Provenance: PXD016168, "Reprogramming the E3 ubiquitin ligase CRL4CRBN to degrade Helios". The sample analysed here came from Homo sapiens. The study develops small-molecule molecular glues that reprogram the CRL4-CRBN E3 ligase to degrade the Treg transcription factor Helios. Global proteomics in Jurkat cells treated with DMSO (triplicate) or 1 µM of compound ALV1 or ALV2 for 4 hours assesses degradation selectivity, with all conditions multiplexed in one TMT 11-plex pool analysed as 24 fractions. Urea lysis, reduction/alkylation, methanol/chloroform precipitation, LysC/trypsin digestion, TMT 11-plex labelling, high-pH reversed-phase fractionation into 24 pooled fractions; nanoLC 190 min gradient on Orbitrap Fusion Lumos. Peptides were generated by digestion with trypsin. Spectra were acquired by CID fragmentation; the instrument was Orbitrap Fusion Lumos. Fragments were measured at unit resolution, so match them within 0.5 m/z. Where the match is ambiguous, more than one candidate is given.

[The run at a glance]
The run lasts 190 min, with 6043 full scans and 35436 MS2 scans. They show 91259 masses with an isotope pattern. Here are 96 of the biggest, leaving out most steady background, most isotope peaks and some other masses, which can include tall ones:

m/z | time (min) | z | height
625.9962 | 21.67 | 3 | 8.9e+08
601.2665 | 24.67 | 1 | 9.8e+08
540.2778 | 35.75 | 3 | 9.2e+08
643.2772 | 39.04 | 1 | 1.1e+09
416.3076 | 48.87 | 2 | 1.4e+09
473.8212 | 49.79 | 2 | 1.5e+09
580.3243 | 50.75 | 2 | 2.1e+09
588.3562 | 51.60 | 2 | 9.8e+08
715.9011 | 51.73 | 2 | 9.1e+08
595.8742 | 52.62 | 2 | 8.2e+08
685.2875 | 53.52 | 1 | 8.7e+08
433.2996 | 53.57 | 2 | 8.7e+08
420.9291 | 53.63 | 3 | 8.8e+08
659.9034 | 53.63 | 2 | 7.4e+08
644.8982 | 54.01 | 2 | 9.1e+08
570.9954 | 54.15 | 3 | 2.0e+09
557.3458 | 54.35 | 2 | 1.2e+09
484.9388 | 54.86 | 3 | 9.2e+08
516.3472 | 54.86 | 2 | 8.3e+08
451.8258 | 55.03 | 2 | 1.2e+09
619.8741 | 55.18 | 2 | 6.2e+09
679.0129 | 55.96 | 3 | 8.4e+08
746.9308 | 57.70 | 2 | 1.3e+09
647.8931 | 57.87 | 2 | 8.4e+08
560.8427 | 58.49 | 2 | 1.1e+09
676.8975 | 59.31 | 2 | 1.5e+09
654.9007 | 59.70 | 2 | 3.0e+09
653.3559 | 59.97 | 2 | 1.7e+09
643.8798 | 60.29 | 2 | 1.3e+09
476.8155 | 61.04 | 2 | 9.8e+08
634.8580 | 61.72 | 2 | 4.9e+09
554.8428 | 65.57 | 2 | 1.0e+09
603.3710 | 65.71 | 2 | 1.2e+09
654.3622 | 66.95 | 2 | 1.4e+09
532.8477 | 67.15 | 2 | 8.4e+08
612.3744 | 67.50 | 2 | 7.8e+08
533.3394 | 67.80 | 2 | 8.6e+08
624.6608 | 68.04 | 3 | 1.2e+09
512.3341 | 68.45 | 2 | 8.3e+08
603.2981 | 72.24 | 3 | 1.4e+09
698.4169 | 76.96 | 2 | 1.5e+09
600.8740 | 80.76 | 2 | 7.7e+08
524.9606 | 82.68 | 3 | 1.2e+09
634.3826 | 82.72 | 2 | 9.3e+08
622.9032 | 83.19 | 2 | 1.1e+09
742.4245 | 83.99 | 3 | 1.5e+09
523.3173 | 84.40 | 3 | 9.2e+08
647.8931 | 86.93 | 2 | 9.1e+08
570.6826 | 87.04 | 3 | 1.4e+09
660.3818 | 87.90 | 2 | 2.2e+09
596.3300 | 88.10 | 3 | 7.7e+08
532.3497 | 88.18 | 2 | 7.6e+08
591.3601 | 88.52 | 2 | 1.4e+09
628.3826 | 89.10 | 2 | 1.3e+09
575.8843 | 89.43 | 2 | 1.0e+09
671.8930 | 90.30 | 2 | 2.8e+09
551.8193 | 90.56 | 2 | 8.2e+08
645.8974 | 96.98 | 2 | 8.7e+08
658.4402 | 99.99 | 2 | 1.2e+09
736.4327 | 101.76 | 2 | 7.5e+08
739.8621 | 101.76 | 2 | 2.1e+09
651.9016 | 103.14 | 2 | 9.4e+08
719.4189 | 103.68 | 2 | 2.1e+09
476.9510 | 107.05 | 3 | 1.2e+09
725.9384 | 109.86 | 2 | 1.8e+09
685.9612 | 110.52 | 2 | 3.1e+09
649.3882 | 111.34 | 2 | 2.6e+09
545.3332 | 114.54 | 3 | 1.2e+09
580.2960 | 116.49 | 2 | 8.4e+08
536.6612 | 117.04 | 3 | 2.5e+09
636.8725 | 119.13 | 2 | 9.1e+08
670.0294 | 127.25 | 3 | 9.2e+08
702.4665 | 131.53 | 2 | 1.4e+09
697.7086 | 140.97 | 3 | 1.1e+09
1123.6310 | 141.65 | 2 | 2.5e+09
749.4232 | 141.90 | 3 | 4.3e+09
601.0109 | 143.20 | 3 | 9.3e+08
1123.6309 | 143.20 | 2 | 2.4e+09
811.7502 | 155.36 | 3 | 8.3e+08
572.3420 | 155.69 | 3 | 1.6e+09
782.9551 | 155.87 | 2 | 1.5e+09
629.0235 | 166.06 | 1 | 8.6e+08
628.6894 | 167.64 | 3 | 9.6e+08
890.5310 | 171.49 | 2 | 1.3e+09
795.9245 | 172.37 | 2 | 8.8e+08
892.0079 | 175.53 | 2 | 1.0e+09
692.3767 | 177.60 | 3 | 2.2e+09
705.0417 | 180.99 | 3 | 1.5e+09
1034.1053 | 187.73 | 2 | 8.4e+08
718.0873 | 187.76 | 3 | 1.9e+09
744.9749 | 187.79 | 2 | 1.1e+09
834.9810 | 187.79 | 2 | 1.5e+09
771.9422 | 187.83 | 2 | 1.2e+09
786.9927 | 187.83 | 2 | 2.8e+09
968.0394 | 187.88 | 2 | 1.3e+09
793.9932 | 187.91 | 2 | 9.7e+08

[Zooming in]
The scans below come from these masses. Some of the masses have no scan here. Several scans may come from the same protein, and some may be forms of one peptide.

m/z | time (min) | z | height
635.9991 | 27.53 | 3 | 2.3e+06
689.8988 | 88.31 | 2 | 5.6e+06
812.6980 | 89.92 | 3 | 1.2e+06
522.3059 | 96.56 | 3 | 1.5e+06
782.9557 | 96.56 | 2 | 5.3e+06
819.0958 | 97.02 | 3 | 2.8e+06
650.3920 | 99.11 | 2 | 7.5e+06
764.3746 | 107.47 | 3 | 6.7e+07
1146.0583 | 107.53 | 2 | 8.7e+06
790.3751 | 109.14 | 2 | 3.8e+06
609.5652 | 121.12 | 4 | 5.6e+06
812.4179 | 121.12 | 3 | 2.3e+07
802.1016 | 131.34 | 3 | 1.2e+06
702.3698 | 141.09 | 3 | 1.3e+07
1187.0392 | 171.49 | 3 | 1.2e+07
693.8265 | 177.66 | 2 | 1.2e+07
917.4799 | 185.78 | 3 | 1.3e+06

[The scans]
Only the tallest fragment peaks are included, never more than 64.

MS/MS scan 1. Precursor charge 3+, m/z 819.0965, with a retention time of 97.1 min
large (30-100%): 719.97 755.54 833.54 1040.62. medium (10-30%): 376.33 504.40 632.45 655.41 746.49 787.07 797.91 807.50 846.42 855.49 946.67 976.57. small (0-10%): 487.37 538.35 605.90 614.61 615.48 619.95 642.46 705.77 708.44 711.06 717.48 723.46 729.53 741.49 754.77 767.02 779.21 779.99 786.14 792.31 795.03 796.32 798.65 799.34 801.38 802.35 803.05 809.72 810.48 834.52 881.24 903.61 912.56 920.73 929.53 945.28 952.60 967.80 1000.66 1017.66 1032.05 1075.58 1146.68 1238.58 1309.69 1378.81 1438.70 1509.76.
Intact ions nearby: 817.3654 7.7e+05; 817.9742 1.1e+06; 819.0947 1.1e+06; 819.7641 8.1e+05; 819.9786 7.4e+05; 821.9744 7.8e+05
Suggested sequence: [TMT6plex]-LHYIM[Oxidation]GDYAEALSNQQK[TMT6plex], confident, 99%
Protein: Clustered mitochondria protein homolog (CLUH, O75153)
Annotation: {"376.33": "y1", "487.37": "y2-NH3", "504.40": "y2", "538.35": "b7²⁺", "619.95": "b8²⁺", "632.45": "y3", "655.41": "b9²⁺", "719.97": "b10²⁺", "729.53": "y4-NH3", "746.49": "y4", "755.54": "b11²⁺", "833.54": "y5", "834.52": "y5 iso1", "846.42": "b13-H2O²⁺", "855.49": "b13²⁺", "903.61": "b5 or b14-H2O²⁺", "912.56": "b14²⁺", "946.67": "y6", "976.57": "b15²⁺", "1000.66": "y7-NH3", "1017.66": "y7", "1040.62": "b16²⁺", "1075.58": "b7", "1146.68": "y8", "1238.58": "b8", "1309.69": "b9", "1438.70": "b10", "1509.76": "b11"}

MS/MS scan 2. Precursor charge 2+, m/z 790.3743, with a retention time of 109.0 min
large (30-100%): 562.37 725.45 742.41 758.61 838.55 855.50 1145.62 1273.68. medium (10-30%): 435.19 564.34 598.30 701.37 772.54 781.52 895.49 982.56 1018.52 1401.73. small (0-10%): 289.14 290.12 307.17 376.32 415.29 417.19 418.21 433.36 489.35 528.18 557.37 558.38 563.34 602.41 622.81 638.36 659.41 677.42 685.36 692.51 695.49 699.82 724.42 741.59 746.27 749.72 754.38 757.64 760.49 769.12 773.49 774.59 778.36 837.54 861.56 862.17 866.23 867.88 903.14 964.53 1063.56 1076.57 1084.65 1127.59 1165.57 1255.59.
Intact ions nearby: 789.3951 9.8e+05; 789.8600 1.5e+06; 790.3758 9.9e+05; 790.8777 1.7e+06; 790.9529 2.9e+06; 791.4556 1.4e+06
Suggested sequence: [TMT6plex]-NAFYIGSYQQC[Carbamidomethyl], confident, 99%
Protein: Coatomer subunit epsilon (COPE, O14579)
Annotation: {"289.14": "y2-H2O", "307.17": "y2", "415.29": "b2", "417.19": "y3-H2O", "418.21": "y3-NH3", "435.19": "y3", "562.37": "b3", "563.34": "b3 iso1", "598.30": "y4", "685.36": "y5", "724.42": "y6-H2O", "725.45": "b4", "742.41": "y6", "781.52": "precursor-H2O²⁺", "838.55": "b5", "855.50": "y7", "895.49": "b6", "964.53": "b7-H2O", "982.56": "b7", "1018.52": "y8", "1127.59": "b8-H2O", "1145.62": "b8", "1165.57": "y9", "1273.68": "b9", "1401.73": "b10"}

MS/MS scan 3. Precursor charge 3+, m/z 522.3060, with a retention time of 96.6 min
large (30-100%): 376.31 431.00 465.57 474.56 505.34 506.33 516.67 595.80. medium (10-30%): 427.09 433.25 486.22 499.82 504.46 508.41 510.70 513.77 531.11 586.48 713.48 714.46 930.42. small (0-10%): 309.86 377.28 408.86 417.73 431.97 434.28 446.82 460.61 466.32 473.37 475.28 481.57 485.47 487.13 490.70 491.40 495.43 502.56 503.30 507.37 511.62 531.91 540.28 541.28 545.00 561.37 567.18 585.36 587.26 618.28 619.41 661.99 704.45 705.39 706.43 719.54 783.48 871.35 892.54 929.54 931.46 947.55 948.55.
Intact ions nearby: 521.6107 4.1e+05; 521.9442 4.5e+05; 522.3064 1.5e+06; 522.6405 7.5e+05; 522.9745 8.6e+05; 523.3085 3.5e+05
Suggested sequence: [TMT6plex]-ELLQM[Oxidation]SLEK[TMT6plex], confident, 99%
Protein: Pre-mRNA-splicing factor CWC25 homolog (CWC25, Q9NXE8)
Annotation: {"376.31": "y1", "377.28": "y1 iso1", "427.09": "y5²⁺", "431.00": "b5²⁺", "465.57": "b6-H2O²⁺", "474.56": "b6²⁺", "505.34": "y2", "516.67": "precursor-H2O³⁺", "531.11": "b7²⁺", "585.36": "b3", "586.48": "b8-H2O²⁺", "595.80": "b8²⁺", "618.28": "y3", "705.39": "y4", "713.48": "b4", "947.55": "b6"}

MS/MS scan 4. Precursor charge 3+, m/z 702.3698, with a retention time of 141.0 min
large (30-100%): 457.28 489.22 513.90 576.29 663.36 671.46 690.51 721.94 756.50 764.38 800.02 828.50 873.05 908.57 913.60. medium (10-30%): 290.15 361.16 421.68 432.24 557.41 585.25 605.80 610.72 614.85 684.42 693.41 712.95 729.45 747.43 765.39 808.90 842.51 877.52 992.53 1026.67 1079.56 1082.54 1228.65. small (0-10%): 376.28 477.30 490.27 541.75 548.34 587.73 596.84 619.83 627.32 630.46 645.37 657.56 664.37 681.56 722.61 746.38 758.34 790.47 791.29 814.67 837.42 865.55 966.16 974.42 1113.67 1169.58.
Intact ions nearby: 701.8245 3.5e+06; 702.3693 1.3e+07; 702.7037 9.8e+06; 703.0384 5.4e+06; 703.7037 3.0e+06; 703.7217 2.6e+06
Suggested sequence: [TMT6plex]-EVGDVIALSDITSSGAADR, confident, 99%
Protein: Protein Aster-A (GRAMD1A, Q96CP6)
Annotation: {"290.15": "y2", "361.16": "y3", "432.24": "y4", "457.28": "b7²⁺", "489.22": "y5", "490.27": "y5 iso1", "513.90": "b8²⁺", "548.34": "b9-H2O²⁺", "557.41": "b9²⁺", "576.29": "y6", "596.84": "y12²⁺", "605.80": "b10-H2O²⁺", "614.85": "b10²⁺", "630.46": "b4", "645.37": "y7-H2O", "663.36": "y7", "664.37": "y7 iso1", "671.46": "b11²⁺", "712.95": "b12-H2O²⁺", "721.94": "b12²⁺", "729.45": "b5", "746.38": "y8-H2O", "747.43": "y8-NH3", "756.50": "b13-H2O²⁺", "764.38": "y8", "800.02": "b14-H2O²⁺", "808.90": "b14²⁺", "828.50": "b15-H2O²⁺", "837.42": "b15²⁺", "842.51": "b6", "873.05": "b16²⁺", "877.52": "y9", "908.57": "b17²⁺", "913.60": "b7", "966.16": "b18²⁺", "974.42": "y10-H2O", "992.53": "y10", "1026.67": "b8", "1079.56": "y11", "1113.67": "b9", "1228.65": "b10"}

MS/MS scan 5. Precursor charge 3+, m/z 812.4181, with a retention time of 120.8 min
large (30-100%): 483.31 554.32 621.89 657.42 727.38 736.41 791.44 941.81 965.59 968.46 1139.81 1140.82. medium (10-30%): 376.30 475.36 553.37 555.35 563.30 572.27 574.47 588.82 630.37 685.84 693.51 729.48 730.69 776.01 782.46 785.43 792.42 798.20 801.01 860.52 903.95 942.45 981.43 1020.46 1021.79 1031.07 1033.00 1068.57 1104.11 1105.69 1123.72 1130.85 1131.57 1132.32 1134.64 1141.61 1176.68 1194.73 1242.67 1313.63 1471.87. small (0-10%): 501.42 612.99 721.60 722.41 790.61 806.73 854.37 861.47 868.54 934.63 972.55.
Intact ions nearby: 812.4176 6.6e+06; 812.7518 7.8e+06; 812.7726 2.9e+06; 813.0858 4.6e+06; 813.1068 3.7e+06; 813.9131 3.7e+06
Suggested sequence: [TMT6plex]-AAEEVMC[Carbamidomethyl]YTSLQLRPPQGR, probable, 90%
Protein: Signaling threshold-regulating transmembrane adapter 1 (SIT1, Q9Y3P8)
Annotation: {"483.31": "b3-H2O", "501.42": "b3", "554.32": "y5", "555.35": "y5 iso1", "630.37": "b4", "729.48": "b5", "854.37": "y14²⁺ or b13-H2O²⁺", "860.52": "b6", "903.95": "y15²⁺", "941.81": "b14²⁺", "968.46": "y16²⁺", "1020.46": "b7", "1033.00": "y17²⁺"}

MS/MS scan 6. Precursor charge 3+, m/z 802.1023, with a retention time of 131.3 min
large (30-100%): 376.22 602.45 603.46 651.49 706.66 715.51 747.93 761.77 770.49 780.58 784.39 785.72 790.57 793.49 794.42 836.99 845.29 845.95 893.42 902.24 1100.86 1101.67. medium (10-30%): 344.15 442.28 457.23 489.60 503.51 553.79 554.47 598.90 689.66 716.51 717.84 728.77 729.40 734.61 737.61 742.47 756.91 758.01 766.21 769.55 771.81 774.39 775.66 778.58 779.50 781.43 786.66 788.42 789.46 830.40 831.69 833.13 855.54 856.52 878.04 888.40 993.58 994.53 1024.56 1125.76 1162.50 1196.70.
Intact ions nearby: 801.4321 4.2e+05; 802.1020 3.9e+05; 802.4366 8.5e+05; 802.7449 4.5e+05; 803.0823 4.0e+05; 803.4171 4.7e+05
Suggested sequence: [TMT6plex]-DLGNIIHNLC[Carbamidomethyl]GHDLPEK[TMT6plex] with an M+1 precursor, probable, 95%; else [TMT6plex]-DLGNIIHN[Deamidated]LC[Carbamidomethyl]GHDLPEK[TMT6plex], unlikely, 5%
The extra dalton could be deamidation or an isotope peak.
Protein: Phosphoinositide 3-kinase regulatory subunit 4 (PIK3R4, Q99570)
Annotation (top candidate): {"376.22": "y1", "553.79": "b8²⁺", "602.45": "y3", "706.66": "y10²⁺", "715.51": "y4", "716.51": "y4 iso1", "742.47": "b5", "778.58": "b12-H2O²⁺", "830.40": "y5", "831.69": "y12²⁺", "845.29": "b13²⁺", "855.54": "b6", "888.40": "y13²⁺", "1024.56": "y7"}

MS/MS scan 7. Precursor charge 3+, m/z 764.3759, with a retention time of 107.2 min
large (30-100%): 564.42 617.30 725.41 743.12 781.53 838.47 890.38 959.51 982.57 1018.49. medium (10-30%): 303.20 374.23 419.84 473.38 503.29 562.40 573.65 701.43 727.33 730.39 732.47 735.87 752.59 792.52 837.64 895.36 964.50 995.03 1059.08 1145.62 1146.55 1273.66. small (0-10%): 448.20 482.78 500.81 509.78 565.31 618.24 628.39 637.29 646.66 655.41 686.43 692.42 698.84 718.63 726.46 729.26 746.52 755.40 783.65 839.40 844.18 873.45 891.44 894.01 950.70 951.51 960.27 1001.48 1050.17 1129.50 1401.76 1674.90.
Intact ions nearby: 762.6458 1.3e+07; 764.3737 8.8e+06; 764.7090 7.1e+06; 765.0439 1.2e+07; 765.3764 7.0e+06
Compared with scan 2, the neutral mass is about 711.37 Da heavier. The peaks in common include scan 2's b3, b4, b5, b7, b8, b9 and b10. Shifted by that mass: that scan's y2 to 1018.49 (y8 here).
Suggested sequence: [TMT6plex]-NAFYIGSYQQC[Carbamidomethyl]INEAQR, confident, 99%
Protein: Coatomer subunit epsilon (COPE, O14579)
Annotation: {"303.20": "y2", "374.23": "y3", "419.84": "b5²⁺", "500.81": "y8-H2O²⁺", "503.29": "y4", "509.78": "y8²⁺", "562.40": "b3", "564.42": "b8-H2O²⁺", "573.65": "b8²⁺ or y9²⁺", "617.30": "y5", "618.24": "y5 iso1", "628.39": "b9-H2O²⁺", "637.29": "b9²⁺", "655.41": "y10²⁺", "692.42": "b10-H2O²⁺", "698.84": "y11²⁺", "701.43": "b10²⁺", "725.41": "b4", "726.46": "b4 iso1", "727.33": "y12²⁺", "730.39": "y6", "781.53": "b11²⁺", "838.47": "b5", "839.40": "b5 iso1", "873.45": "y7-NH3", "890.38": "y7", "891.44": "y7 iso1", "895.36": "b6 or b13²⁺", "950.70": "b14-H2O²⁺", "959.51": "b14²⁺", "964.50": "b7-H2O", "982.57": "b7", "995.03": "b15²⁺", "1001.48": "y8-NH3", "1018.49": "y8", "1050.17": "b16-H2O²⁺", "1059.08": "b16²⁺", "1129.50": "y9-NH3", "1145.62": "b8", "1273.66": "b9", "1401.76": "b10", "1674.90": "b12"}

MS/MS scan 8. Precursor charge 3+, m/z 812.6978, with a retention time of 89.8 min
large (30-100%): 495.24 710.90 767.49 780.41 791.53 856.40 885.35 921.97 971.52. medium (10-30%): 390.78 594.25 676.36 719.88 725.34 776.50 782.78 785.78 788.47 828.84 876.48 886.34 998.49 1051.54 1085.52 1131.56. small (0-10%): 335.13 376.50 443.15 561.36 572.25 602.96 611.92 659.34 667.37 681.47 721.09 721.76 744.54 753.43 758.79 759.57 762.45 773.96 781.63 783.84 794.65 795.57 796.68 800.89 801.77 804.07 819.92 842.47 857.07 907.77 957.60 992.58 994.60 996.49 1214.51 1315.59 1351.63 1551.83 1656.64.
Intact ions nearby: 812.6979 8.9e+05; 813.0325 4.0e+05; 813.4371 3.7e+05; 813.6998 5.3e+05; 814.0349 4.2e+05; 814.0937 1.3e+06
Suggested sequence: [TMT6plex]-HQWVPDETESIC[Carbamidomethyl]MVC[Carbamidomethyl]C[Carbamidomethyl]R, confident, 99%
Protein: Zinc finger FYVE domain-containing protein 26 (ZFYVE26, Q68DK2)
Annotation: {"335.13": "y2", "390.78": "b4²⁺", "443.15": "y6²⁺", "495.24": "y3", "561.36": "b7²⁺", "594.25": "y4", "602.96": "b8-H2O²⁺", "611.92": "b8²⁺", "667.37": "b9-H2O²⁺", "676.36": "b9²⁺", "681.47": "b3", "710.90": "b10-H2O²⁺", "719.88": "b10²⁺", "725.34": "y5", "762.45": "b4-H2O", "767.49": "b11-H2O²⁺", "776.50": "b11²⁺", "780.41": "y12²⁺ or b4", "819.92": "y13-H2O²⁺", "828.84": "y13²⁺", "856.40": "b12²⁺", "885.35": "y6", "886.34": "y6 iso1", "921.97": "b13²⁺", "971.52": "y15²⁺ or b14²⁺", "992.58": "b6", "998.49": "y7", "1051.54": "b15²⁺", "1085.52": "y8", "1131.56": "b16²⁺", "1214.51": "y9", "1315.59": "y10", "1351.63": "b9", "1551.83": "b11", "1656.64": "y13"}

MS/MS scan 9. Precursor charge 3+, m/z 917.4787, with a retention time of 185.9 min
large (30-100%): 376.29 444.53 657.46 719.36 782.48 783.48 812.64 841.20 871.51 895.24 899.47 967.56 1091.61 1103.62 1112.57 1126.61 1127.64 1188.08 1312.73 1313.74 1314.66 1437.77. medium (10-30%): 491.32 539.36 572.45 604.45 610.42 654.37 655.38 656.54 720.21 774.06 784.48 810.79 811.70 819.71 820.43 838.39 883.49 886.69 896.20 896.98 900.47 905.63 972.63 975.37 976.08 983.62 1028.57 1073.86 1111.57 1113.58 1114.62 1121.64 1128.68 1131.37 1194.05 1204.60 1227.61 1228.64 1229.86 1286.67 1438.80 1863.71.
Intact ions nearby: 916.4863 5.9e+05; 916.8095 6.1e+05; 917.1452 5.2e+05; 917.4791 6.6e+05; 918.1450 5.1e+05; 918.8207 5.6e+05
Suggested sequence: no reliable match

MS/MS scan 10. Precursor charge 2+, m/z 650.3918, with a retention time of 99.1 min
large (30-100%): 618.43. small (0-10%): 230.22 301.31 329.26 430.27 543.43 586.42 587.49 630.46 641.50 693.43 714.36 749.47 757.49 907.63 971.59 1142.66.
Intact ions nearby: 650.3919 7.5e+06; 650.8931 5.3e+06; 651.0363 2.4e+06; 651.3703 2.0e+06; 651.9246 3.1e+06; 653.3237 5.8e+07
Suggested sequence: [TMT6plex]-VTISFM[Oxidation]K[TMT6plex], probable, 90%
Protein: Serine/threonine-protein phosphatase 5 (PPP5C, P53041)
Annotation: {"301.31": "a1", "329.26": "b1", "543.43": "b3", "630.46": "b4", "641.50": "precursor-H2O²⁺", "971.59": "y6"}

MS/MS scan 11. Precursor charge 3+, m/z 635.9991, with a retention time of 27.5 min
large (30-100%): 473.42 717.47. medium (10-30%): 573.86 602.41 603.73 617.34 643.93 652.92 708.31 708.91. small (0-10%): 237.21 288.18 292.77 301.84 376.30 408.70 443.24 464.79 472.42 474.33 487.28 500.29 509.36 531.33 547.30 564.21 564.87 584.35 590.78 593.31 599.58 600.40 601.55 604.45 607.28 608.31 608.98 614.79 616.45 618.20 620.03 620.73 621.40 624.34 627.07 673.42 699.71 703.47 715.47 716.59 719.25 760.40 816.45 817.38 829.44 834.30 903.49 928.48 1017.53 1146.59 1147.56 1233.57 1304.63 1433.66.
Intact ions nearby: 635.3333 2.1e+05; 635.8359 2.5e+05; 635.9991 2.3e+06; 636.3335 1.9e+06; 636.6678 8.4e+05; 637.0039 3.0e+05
Suggested sequence: [TMT6plex]-EQLDTSNESAEPK[TMT6plex], confident, 99%
Protein: Tripartite motif-containing protein 44 (TRIM44, Q96DX7)
Annotation: {"237.21": "y2²⁺", "376.30": "y1", "473.42": "y2", "474.33": "y2 iso1", "487.28": "b2", "564.87": "b8-H2O²⁺", "573.86": "b8²⁺", "600.40": "b3", "601.55": "b3 iso1", "602.41": "y3", "608.31": "b9-H2O²⁺", "617.34": "b9²⁺", "643.93": "b10-H2O²⁺", "652.92": "b10²⁺", "673.42": "y4", "708.31": "b11-H2O²⁺", "715.47": "b4", "716.59": "b4 iso1", "717.47": "b11²⁺", "760.40": "y5", "816.45": "b5", "817.38": "b5 iso1", "903.49": "b6", "1017.53": "b7", "1146.59": "b8", "1147.56": "b8 iso1", "1233.57": "b9", "1304.63": "b10", "1433.66": "b11"}

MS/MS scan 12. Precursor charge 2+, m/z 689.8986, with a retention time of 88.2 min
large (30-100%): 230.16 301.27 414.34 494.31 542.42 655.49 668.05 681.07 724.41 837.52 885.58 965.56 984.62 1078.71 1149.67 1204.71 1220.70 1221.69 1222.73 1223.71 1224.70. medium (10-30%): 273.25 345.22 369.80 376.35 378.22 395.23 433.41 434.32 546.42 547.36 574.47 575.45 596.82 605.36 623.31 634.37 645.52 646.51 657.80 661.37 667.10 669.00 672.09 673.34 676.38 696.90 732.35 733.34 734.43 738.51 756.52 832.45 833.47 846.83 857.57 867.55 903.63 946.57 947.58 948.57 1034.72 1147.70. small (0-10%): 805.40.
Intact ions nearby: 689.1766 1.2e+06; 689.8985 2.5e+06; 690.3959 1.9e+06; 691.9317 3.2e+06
Suggested sequence: [TMT6plex]-ALQLTEVYGR, confident, 99%
Protein: Zinc finger FYVE domain-containing protein 26 (ZFYVE26, Q68DK2)
Annotation: {"273.25": "a1", "301.27": "b1", "378.22": "y3-NH3", "395.23": "y3", "414.34": "b2", "494.31": "y4", "542.42": "b3", "605.36": "y5-H2O", "623.31": "y5", "655.49": "b4", "681.07": "precursor-H2O²⁺", "724.41": "y6", "738.51": "b5-H2O", "756.52": "b5", "837.52": "y7", "857.57": "a6", "867.55": "b6-H2O", "885.58": "b6", "965.56": "y8", "984.62": "b7", "1078.71": "y9", "1147.70": "b8", "1204.71": "b9"}

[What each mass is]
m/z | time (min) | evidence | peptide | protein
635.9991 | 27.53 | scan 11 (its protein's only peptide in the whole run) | [TMT6plex]-EQLDTSNESAEPK[TMT6plex] | TRIM44 (rests on one peptide)
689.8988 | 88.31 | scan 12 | [TMT6plex]-ALQLTEVYGR | ZFYVE26
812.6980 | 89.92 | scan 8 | [TMT6plex]-HQWVPDETESIC[Carbamidomethyl]MVC[Carbamidomethyl]C[Carbamidomethyl]R | ZFYVE26
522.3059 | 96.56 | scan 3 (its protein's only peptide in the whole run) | [TMT6plex]-ELLQM[Oxidation]SLEK[TMT6plex] | CWC25 (rests on one peptide)
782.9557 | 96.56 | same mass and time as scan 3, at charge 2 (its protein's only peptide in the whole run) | [TMT6plex]-ELLQM[Oxidation]SLEK[TMT6plex] | CWC25 (rests on one peptide)
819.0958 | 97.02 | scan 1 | [TMT6plex]-LHYIM[Oxidation]GDYAEALSNQQK[TMT6plex] | CLUH
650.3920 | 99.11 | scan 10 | [TMT6plex]-VTISFM[Oxidation]K[TMT6plex] | PPP5C
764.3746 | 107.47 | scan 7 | [TMT6plex]-NAFYIGSYQQC[Carbamidomethyl]INEAQR | COPE
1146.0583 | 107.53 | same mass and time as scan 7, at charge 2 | [TMT6plex]-NAFYIGSYQQC[Carbamidomethyl]INEAQR | COPE
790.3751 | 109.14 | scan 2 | [TMT6plex]-NAFYIGSYQQC[Carbamidomethyl] | COPE
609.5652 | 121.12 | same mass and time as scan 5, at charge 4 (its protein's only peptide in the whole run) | [TMT6plex]-AAEEVMC[Carbamidomethyl]YTSLQLRPPQGR | SIT1 (rests on one peptide)
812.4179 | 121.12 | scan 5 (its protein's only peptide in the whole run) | [TMT6plex]-AAEEVMC[Carbamidomethyl]YTSLQLRPPQGR | SIT1 (rests on one peptide)
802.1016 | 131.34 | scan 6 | [TMT6plex]-DLGNIIHNLC[Carbamidomethyl]GHDLPEK[TMT6plex] with an M+1 precursor | PIK3R4
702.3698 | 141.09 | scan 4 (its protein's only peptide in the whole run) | [TMT6plex]-EVGDVIALSDITSSGAADR | GRAMD1A (rests on one peptide)
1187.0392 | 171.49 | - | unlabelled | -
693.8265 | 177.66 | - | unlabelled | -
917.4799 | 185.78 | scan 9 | unlabelled | -

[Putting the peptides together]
- Scans 2 and 7: 2 peptides of Coatomer subunit epsilon (COPE, O14579). These scans cover residues 24-40 of its 308 residues.
- Scans 8 and 12: 2 peptides of Zinc finger FYVE domain-containing protein 26 (ZFYVE26, Q68DK2). These scans cover residues 1429-1438 and 1807-1823 of its 2539 residues.